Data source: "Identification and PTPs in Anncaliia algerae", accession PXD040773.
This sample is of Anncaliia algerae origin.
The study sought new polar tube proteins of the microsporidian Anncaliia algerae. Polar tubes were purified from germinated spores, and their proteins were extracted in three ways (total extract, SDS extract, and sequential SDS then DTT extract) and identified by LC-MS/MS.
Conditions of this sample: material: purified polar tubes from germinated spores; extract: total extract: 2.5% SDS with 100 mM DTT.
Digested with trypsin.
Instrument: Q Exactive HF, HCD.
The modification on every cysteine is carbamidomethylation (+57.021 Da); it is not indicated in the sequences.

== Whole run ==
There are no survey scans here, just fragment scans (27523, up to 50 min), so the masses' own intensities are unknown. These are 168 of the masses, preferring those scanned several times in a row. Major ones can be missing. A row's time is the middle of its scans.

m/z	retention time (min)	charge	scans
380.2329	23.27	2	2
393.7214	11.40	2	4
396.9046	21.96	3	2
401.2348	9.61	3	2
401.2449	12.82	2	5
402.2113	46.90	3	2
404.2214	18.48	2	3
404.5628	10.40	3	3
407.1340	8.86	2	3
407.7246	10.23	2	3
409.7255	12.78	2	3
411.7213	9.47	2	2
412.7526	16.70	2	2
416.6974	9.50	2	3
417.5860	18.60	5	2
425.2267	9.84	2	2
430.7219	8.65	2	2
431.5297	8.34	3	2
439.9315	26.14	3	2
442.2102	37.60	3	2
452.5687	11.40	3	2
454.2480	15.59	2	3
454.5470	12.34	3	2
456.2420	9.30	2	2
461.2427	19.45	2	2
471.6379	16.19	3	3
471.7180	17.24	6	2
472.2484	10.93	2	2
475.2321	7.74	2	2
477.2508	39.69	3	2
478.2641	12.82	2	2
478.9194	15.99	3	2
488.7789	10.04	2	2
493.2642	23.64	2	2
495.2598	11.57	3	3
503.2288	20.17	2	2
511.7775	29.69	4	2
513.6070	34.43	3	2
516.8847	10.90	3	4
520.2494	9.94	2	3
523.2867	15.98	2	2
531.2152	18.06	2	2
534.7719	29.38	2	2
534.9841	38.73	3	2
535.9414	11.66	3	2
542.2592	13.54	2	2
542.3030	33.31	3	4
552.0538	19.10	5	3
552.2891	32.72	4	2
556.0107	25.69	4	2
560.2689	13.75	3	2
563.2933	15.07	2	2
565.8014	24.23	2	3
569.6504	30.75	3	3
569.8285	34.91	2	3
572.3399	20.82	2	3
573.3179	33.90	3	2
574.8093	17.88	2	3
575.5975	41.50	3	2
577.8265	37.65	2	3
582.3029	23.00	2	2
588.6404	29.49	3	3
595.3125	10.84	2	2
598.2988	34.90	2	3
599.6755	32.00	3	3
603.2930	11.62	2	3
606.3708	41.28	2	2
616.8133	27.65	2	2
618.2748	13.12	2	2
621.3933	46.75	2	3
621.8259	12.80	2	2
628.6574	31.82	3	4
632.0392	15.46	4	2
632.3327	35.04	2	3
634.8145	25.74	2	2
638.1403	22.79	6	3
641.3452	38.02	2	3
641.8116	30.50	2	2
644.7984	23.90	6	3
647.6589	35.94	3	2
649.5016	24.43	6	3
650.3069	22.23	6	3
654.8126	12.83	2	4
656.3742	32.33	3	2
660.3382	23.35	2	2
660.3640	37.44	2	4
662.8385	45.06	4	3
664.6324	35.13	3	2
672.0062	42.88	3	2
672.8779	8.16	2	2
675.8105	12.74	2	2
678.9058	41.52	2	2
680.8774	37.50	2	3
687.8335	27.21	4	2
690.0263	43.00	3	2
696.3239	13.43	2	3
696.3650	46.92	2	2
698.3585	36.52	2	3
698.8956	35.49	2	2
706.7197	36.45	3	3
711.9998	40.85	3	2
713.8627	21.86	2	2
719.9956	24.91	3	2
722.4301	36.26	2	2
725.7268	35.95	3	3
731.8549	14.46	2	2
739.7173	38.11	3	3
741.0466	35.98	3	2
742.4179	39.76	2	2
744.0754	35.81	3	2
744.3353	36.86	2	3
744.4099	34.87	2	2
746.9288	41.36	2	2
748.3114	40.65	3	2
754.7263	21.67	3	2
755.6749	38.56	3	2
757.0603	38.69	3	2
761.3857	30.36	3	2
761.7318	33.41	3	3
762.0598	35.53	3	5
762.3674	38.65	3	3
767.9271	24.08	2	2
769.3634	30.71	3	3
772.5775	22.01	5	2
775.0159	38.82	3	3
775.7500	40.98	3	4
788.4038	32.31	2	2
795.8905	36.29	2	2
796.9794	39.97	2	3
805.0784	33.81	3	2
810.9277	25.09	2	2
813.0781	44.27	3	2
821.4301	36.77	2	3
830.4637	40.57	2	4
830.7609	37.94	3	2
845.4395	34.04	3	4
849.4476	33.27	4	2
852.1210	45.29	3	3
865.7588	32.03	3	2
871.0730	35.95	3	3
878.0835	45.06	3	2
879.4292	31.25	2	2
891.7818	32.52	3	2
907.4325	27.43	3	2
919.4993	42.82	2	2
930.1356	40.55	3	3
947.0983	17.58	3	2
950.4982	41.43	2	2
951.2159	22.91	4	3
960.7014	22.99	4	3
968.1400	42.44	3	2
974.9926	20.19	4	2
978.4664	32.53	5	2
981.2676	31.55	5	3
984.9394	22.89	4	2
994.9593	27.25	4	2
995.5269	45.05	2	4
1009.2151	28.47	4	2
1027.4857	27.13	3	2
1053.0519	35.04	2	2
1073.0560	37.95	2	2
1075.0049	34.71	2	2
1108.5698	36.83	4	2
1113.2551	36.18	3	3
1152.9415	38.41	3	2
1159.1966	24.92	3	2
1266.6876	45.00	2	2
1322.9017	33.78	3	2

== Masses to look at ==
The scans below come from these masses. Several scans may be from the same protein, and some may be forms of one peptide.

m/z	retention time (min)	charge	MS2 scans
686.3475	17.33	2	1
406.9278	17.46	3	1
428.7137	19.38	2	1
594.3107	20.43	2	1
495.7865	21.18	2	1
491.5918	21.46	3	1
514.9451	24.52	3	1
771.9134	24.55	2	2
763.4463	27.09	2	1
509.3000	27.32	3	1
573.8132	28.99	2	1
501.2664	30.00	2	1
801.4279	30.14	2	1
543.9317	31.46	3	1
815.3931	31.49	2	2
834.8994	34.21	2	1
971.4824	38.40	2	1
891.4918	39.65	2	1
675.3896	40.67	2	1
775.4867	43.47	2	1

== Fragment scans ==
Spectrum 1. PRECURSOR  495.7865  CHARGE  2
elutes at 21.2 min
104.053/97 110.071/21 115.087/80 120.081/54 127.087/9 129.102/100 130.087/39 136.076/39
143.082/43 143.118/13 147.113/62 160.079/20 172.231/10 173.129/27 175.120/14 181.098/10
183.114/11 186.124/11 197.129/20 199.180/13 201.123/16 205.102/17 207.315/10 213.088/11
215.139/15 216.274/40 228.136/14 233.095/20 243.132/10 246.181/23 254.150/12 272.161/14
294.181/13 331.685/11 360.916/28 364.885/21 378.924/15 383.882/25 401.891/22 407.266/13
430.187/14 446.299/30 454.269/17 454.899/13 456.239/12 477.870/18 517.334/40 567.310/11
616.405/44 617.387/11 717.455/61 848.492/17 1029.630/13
Labelled peaks: 147.113 y1; 246.181 y2; 446.299 y4; 517.334 y5; 616.405 y6; 717.455 y7; 848.492 y8; 143.082 b2; 129.102 y1-H2O; 130.087 y1-NH3; 115.087 a2; 173.129 int(TV-CO); 183.114 int(TV-H2O); 201.123 int(TV); 205.102 int(MT-CO); 233.095 int(MT); 254.150 int(TVA-H2O); 272.161 int(TVA); 104.053 immonium M
Proposed sequence: AAMTVASIVK - near certain, 99%

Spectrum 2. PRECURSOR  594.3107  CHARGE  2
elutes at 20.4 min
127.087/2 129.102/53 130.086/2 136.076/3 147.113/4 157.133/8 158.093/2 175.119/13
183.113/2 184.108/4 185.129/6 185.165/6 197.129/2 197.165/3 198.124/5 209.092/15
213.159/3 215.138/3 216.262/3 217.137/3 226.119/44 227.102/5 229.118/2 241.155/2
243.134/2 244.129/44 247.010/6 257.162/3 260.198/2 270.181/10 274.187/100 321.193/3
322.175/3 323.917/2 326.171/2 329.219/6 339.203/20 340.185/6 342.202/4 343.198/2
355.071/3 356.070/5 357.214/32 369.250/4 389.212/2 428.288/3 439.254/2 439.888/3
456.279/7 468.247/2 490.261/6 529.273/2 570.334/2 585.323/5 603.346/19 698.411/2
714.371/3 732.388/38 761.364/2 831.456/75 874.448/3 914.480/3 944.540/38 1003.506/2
Labelled peaks: 147.113 y1; 260.198 y2; 761.364 y6; 874.448 y7; 1003.506 y8; 185.129 b2; 129.102 y1-H2O; 130.086 y1-NH3; 357.214 y3-NH3; 157.133 a2
Proposed sequence: ALEIEEENIK - very likely, 90%

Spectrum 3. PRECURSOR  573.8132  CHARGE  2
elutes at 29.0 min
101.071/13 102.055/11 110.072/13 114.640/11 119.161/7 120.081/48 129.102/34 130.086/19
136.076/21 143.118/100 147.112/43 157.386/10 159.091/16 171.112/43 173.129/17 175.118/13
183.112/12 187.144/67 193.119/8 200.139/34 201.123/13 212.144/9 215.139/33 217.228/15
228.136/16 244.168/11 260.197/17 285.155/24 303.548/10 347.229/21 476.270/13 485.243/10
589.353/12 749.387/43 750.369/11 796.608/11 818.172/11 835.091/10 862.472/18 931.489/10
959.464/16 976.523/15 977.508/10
Labelled peaks: 147.112 y1; 260.197 y2; 347.229 y3; 476.270 y4; 589.353 y5; 749.387 y6; 862.472 y7; 976.523 y8; 171.112 b2; 285.155 b3; 129.102 y1-H2O; 130.086 y1-NH3; 143.118 a2; 173.129 int(SL-CO); 183.112 int(SL-H2O); 200.139 int(LN-CO); 201.123 int(SL); 228.136 int(LN); 102.055 immonium E
Proposed sequence: GLNLCLESLK - near certain, 99%

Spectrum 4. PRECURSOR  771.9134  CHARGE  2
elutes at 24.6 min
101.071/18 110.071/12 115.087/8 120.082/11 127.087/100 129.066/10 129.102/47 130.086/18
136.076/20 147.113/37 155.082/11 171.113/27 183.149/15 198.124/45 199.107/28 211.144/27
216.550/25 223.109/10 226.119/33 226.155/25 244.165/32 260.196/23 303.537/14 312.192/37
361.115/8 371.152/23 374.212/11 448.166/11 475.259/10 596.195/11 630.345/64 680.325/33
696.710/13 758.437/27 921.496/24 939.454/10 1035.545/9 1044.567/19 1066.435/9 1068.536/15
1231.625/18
Labelled peaks: 147.113 y1; 260.196 y2; 630.345 y6; 758.437 y7; 921.496 y8; 1231.625 y10; 199.107 b2; 312.192 b3; 475.259 b4; 129.102 y1-H2O; 130.086 y1-NH3; 171.113 a2; 120.082 immonium F; 136.076 immonium Y
Proposed sequence: TPLYFYKPGTDLK - near certain, 99%

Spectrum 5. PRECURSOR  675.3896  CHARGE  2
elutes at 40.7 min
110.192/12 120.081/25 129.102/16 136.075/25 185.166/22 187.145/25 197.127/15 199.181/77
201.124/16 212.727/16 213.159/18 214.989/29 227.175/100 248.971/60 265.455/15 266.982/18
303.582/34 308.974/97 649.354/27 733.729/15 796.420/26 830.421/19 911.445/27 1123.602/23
Labelled peaks: 649.354 y5; 796.420 y6; 911.445 y7; 1123.602 y9; 227.175 b2; 129.102 y1-H2O; 199.181 a2; 185.166 int(LV-CO); 213.159 int(LV); 120.081 immonium F; 136.075 immonium Y
Proposed sequence: ILVLDFPLEYK - very likely, 90%

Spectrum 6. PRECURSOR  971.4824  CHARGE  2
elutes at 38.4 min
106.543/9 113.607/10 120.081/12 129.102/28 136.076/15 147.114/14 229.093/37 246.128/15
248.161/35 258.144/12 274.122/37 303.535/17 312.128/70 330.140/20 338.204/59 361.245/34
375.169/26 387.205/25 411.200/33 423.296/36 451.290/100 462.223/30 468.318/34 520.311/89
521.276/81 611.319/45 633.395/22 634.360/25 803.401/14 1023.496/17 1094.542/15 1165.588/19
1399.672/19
Labelled peaks: 147.114 y1; 462.223 y4; 803.401 y7; 1023.496 y9; 1094.542 y10; 1165.588 y11; 1399.672 y13; 229.093 b2; 330.140 b3; 129.102 y1-H2O; 258.144 y2-H2O; 312.128 b3-H2O; 411.200 b4-H2O; 611.319 b6-H2O; 120.081 immonium F; 136.076 immonium Y
Proposed sequence: NNTVLSFAAGYVELGEEK via the M+1 peak - near certain, 99%

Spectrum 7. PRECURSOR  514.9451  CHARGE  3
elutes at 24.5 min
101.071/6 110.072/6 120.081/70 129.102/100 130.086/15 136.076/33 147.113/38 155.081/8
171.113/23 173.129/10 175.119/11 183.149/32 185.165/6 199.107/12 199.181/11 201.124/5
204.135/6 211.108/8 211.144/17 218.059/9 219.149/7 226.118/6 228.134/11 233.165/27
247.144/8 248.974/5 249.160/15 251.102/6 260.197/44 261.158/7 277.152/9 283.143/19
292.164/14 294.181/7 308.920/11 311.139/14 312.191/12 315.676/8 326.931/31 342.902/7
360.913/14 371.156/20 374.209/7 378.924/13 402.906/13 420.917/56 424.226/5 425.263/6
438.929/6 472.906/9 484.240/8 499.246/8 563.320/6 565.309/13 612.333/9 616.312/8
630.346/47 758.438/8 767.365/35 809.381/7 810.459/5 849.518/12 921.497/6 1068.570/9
Same neutral mass as scan 4, at another charge and at about the same time. Shared peaks include scan 4's b2, b3, y1, y2, y6, y7 and y8.
Labelled peaks: 147.113 y1; 260.197 y2; 630.346 y6; 315.676 y6²⁺; 758.438 y7; 921.497 y8; 1068.570 y9; 199.107 b2; 312.191 b3; 129.102 y1-H2O; 130.086 y1-NH3; 612.333 y6-H2O; 294.181 b3-H2O; 171.113 a2; 371.156 int(PGTD); 374.209 int(PLY); 484.240 int(PGTDL); 120.081 immonium F; 136.076 immonium Y
Proposed sequence: TPLYFYKPGTDLK - near certain, 99%

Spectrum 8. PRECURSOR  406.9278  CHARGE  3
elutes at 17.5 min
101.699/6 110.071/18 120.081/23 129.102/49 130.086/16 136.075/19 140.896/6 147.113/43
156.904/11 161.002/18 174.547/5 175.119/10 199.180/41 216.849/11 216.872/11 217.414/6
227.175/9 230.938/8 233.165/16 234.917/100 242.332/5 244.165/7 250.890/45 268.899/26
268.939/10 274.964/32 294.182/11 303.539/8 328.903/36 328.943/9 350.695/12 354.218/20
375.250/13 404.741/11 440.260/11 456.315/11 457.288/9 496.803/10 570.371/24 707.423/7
Labelled peaks: 147.113 y1; 244.165 y2; 457.288 y4; 570.371 y5; 707.423 y6; 354.218 y6²⁺; 404.741 y7²⁺; 440.260 y8²⁺; 496.803 y9²⁺; 227.175 b2; 129.102 y1-H2O; 130.086 y1-NH3; 199.180 a2; 110.071 immonium H
Proposed sequence: LIIATHLGRPK - near certain, 99%

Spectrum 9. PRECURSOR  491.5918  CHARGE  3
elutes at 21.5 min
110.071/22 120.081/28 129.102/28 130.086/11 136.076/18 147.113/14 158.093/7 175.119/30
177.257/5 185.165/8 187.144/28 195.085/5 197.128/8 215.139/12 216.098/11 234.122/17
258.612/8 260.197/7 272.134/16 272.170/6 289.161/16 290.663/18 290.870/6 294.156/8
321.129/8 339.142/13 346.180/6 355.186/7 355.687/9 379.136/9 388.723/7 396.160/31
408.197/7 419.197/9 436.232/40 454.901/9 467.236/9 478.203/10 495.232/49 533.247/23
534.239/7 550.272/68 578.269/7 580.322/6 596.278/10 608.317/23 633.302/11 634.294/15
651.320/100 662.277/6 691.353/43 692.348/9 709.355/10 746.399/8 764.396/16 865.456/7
Labelled peaks: 175.119 y1; 289.161 y2; 436.232 y3; 550.272 y4; 651.320 y5; 764.396 y6; 865.456 y7; 339.142 b3; 396.160 b4; 495.232 b5; 608.317 b6; 709.355 b7; 355.186 b7²⁺; 158.093 y1-NH3; 272.134 y2-NH3; 419.197 y3-NH3; 533.247 y4-NH3; 633.302 y5-H2O; 634.294 y5-NH3; 746.399 y6-H2O; 321.129 b3-H2O; 379.136 b4-NH3; 478.203 b5-NH3; 691.353 b7-H2O; 346.180 b7-H2O²⁺; 467.236 a5; 580.322 a6; 187.144 int(IT-CO); 197.128 int(IT-H2O); 215.139 int(IT); 216.098 int(TN); 294.156 int(HGV); 408.197 int(NHGV); 110.071 immonium H; 120.081 immonium F
Proposed sequence: SNHGVITLTNFNR - near certain, 99%

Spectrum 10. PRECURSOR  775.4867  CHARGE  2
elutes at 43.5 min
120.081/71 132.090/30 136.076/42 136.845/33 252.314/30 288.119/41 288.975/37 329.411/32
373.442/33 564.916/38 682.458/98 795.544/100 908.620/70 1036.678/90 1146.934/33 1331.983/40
Labelled peaks: 682.458 y6; 795.544 y7; 908.620 y8; 1036.678 y9; 288.119 int(SEA)
Proposed sequence: LSEALQIIPIILAR - very likely, 90%

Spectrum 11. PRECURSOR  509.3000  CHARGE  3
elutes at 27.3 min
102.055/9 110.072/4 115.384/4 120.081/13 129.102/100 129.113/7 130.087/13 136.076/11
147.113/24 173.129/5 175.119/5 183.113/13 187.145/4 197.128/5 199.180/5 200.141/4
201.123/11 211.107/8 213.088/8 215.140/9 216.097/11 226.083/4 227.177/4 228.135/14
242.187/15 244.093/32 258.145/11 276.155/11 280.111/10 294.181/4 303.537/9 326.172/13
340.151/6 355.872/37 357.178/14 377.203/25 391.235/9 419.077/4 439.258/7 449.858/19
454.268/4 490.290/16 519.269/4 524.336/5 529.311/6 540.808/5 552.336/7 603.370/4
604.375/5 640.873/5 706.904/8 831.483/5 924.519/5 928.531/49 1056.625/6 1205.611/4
Labelled peaks: 147.113 y1; 276.155 y2; 377.203 y3; 490.290 y4; 603.370 y5; 831.483 y7; 928.531 y8; 1056.625 y9; 706.904 y12²⁺; 228.135 b2; 357.178 b3; 129.102 y1-H2O; 130.087 y1-NH3; 258.145 y2-H2O; 640.873 y11-H2O²⁺; 211.107 b2-NH3; 340.151 b3-NH3; 200.141 a2; 326.172 int(PDI); 439.258 int(PDIL); 454.268 int(LKPD); 552.336 int(PDILL); 102.055 immonium E
Proposed sequence: INELKPDILLTEK - near certain, 99%

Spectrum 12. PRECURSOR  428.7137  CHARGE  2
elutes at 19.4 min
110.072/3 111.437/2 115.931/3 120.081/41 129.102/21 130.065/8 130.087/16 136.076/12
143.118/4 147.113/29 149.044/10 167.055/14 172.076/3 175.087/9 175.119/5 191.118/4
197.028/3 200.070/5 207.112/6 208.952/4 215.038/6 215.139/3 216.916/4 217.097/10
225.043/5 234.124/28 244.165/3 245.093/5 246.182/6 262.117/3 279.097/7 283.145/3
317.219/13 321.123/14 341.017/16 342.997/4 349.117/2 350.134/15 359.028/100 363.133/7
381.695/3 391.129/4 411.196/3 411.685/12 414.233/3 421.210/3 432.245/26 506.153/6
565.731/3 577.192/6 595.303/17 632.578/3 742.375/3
Labelled peaks: 147.113 y1; 246.182 y2; 317.219 y3; 432.245 y4; 595.303 y5; 742.375 y6; 262.117 b2; 129.102 y1-H2O; 130.087 y1-NH3; 414.233 y4-H2O; 245.093 b2-NH3; 234.124 a2; 350.134 int(YDA); 120.081 immonium F; 136.076 immonium Y
Proposed sequence: NFYDAVK - near certain, 99%

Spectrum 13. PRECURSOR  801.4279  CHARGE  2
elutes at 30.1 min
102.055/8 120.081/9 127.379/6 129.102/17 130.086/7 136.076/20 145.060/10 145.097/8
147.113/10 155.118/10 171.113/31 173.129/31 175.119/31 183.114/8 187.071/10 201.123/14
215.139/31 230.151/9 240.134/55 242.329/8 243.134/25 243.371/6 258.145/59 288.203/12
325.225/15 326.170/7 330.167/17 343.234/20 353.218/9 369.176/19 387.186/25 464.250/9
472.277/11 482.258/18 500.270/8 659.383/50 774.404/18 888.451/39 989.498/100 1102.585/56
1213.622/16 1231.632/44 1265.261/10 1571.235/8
Labelled peaks: 175.119 y1; 288.203 y2; 659.383 y6; 774.404 y7; 888.451 y8; 989.498 y9; 1102.585 y10; 1231.632 y11; 171.113 b2; 258.145 b3; 500.270 b5; 1213.622 y11-H2O; 240.134 b3-H2O; 353.218 b4-H2O; 482.258 b5-H2O; 230.151 a3; 472.277 a5; 145.060 int(GS); 173.129 int(SI-CO); 183.114 int(SI-H2O); 201.123 int(SI); 215.139 int(LT); 243.134 int(IE); 330.167 int(SIE); 387.186 int(GSIE); 102.055 immonium E
Proposed sequence: IGSIELTNDGNSILR - near certain, 99%

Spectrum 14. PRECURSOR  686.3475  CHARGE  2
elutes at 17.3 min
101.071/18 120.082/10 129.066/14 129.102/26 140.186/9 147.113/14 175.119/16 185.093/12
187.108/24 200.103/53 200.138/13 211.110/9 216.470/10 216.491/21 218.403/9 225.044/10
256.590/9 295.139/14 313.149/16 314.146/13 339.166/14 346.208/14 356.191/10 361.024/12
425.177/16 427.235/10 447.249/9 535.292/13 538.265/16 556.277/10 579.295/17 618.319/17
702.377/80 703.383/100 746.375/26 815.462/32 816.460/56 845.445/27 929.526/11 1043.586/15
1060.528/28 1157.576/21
Labelled peaks: 175.119 y1; 618.319 y5; 746.375 y6; 845.445 y7; 1060.528 y9; 1157.576 y10; 579.295 y10²⁺; 187.108 a2; 295.139 int(PSQ-H2O); 313.149 int(PSQ); 356.191 int(QVQ); 101.071 immonium Q
Proposed sequence: DVPSQVQTDNIR - very likely, 95%

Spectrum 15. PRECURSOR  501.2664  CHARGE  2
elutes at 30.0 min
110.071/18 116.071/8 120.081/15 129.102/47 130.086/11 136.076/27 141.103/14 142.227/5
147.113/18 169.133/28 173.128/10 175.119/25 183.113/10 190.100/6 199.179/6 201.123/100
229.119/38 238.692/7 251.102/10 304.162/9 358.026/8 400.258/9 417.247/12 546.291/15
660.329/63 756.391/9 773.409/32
Labelled peaks: 175.119 y1; 304.162 y2; 417.247 y3; 546.291 y4; 660.329 y5; 773.409 y6; 229.119 b2; 756.391 y6-NH3; 201.123 a2
Proposed sequence: DLINELER - near certain, 99%

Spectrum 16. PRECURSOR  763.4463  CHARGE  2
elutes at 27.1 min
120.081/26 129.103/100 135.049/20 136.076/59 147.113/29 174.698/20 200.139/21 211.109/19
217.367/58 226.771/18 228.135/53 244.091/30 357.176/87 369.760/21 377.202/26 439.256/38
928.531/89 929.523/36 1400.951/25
Same neutral mass as scan 11, at another charge and at about the same time. Shared peaks include that scan's b2, b3, y1, y3 and y8.
Labelled peaks: 147.113 y1; 377.202 y3; 928.531 y8; 228.135 b2; 357.176 b3; 129.103 y1-H2O; 211.109 b2-NH3; 200.139 a2; 244.091 int(NE); 439.256 int(PDIL)
Proposed sequence: INELKPDILLTEK - very likely, 90%

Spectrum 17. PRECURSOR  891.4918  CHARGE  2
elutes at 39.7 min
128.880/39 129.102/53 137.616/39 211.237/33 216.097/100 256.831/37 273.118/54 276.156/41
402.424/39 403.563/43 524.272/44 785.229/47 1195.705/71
Labelled peaks: 276.156 y2; 1195.705 y10; 216.097 b2; 273.118 b3; 129.102 y1-H2O
Proposed sequence: NTGLSNPLNLIQQLEK - very likely, 90%

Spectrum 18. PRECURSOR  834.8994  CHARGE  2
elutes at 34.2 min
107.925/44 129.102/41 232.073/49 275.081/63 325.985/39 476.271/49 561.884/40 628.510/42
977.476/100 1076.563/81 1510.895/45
Labelled peaks: 476.271 y4; 977.476 y9; 1076.563 y10; 232.073 b2; 129.102 y1-H2O; 275.081 int(CGG)
Proposed sequence: ACGGFVVGSLEDLSEK via the M+1 peak - very likely, 90%

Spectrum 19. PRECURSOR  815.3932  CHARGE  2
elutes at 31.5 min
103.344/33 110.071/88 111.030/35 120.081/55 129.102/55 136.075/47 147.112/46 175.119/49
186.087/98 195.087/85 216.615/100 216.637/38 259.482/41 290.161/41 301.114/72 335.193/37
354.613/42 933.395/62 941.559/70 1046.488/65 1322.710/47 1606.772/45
Labelled peaks: 175.119 y1; 933.395 y8; 1046.488 y9; 186.087 b2; 301.114 b3; 110.071 immonium H; 120.081 immonium F
Proposed sequence: NADLAVLDAFGCAHR - very likely, 90%

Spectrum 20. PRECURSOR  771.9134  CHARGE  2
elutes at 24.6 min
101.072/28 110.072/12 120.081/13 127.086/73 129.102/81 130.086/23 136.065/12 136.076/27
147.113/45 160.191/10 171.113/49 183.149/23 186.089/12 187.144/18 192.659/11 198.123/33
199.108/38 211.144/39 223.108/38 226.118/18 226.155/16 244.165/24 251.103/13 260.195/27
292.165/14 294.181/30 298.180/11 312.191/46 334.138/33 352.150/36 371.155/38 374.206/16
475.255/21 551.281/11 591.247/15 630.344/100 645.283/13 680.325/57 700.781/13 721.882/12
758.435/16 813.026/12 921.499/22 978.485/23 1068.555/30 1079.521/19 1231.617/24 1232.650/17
The same precursor as scan 4 and at about the same time. The peaks in common include that scan's b3, b4, y1, y2, y6, y7, y8 and y10.
Labelled peaks: 147.113 y1; 260.195 y2; 630.344 y6; 758.435 y7; 921.499 y8; 1068.555 y9; 1231.617 y10; 199.108 b2; 312.191 b3; 475.255 b4; 129.102 y1-H2O; 130.086 y1-NH3; 294.181 b3-H2O; 171.113 a2; 371.155 int(PGTD); 374.206 int(PLY); 120.081 immonium F; 136.076 immonium Y
Proposed sequence: TPLYFYKPGTDLK - near certain, 99%

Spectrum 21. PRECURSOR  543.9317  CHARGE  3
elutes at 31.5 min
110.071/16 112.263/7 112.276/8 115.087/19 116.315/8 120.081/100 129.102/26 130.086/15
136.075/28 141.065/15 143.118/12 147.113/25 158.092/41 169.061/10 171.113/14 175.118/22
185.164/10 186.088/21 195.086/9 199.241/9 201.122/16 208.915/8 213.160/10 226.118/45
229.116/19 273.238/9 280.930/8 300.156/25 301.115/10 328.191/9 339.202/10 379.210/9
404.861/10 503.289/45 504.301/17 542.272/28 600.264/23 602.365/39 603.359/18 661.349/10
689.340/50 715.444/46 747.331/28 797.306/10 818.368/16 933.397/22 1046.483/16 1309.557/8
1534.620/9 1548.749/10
The same neutral mass as scan 19, in a different charge state and at about the same time. Shared peaks include that scan's b2, b3, y1, y8 and y9.
Labelled peaks: 175.118 y1; 600.264 y5; 747.331 y6; 818.368 y7; 933.397 y8; 1046.483 y9; 186.088 b2; 301.115 b3; 169.061 b2-NH3; 158.092 a2; 300.156 int(ADL); 110.071 immonium H; 120.081 immonium F
Proposed sequence: NADLAVLDAFGCAHR - near certain, 99%

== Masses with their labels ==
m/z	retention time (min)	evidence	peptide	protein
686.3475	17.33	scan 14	DVPSQVQTDNIR	T-complex protein 1 subunit gamma (A0A059F3Q1)
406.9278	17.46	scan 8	LIIATHLGRPK	Phosphoglycerate kinase (A0A059F261)
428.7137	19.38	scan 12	NFYDAVK	T-complex protein 1 subunit gamma (A0A059F3Q1)
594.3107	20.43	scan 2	ALEIEEENIK	T-complex protein 1 subunit gamma (A0A059F3Q1)
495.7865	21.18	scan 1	AAMTVASIVK	T-complex protein 1 subunit gamma (A0A059F3Q1)
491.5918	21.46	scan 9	SNHGVITLTNFNR	Uncharacterized protein (A0A059EXW1)
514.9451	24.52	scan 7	TPLYFYKPGTDLK	Uncharacterized protein (A0A059EXW1)
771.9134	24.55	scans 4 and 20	TPLYFYKPGTDLK	Uncharacterized protein (A0A059EXW1)
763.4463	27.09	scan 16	INELKPDILLTEK	T-complex protein 1 subunit gamma (A0A059F3Q1)
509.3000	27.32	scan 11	INELKPDILLTEK	T-complex protein 1 subunit gamma (A0A059F3Q1)
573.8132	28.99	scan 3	GLNLCLESLK	T-complex protein 1 subunit gamma (A0A059F3Q1)
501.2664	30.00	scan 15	DLINELER	T-complex protein 1 subunit gamma (A0A059F3Q1)
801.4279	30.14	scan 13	IGSIELTNDGNSILR	T-complex protein 1 subunit gamma (A0A059F3Q1)
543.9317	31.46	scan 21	NADLAVLDAFGCAHR	Phosphoglycerate kinase (A0A059F261)
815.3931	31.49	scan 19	NADLAVLDAFGCAHR	Phosphoglycerate kinase (A0A059F261)
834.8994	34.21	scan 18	ACGGFVVGSLEDLSEK via the M+1 peak	T-complex protein 1 subunit gamma (A0A059F3Q1)
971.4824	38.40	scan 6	NNTVLSFAAGYVELGEEK via the M+1 peak	Uncharacterized protein (A0A059EXW1)
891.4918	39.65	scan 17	NTGLSNPLNLIQQLEK	T-complex protein 1 subunit gamma (A0A059F3Q1)
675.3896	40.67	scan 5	ILVLDFPLEYK	T-complex protein 1 subunit gamma (A0A059F3Q1)
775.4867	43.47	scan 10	LSEALQIIPIILAR	T-complex protein 1 subunit gamma (A0A059F3Q1)

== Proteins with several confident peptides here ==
- Scans 1, 2, 3, 5, 10, 11, 12, 13, 14, 15, 16, 17 and 18: 12 peptides of T-complex protein 1 subunit gamma (H312_01014, A0A059F3Q1). These scans cover residues 14-35, 51-65, 125-134, 232-242, 261-270, 276-288, 320-335, 376-390 and 432-461 of its 520 residues.
- Scans 4, 6, 7, 9 and 20: 3 peptides of Uncharacterized protein (H312_03047, A0A059EXW1). These scans cover residues 35-47, 59-71 and 87-104 of its 143 residues.
- Scans 8, 19 and 21: 2 peptides of Phosphoglycerate kinase (H312_01407, A0A059F261). These scans cover residues 56-66 and 125-139 of its 361 residues.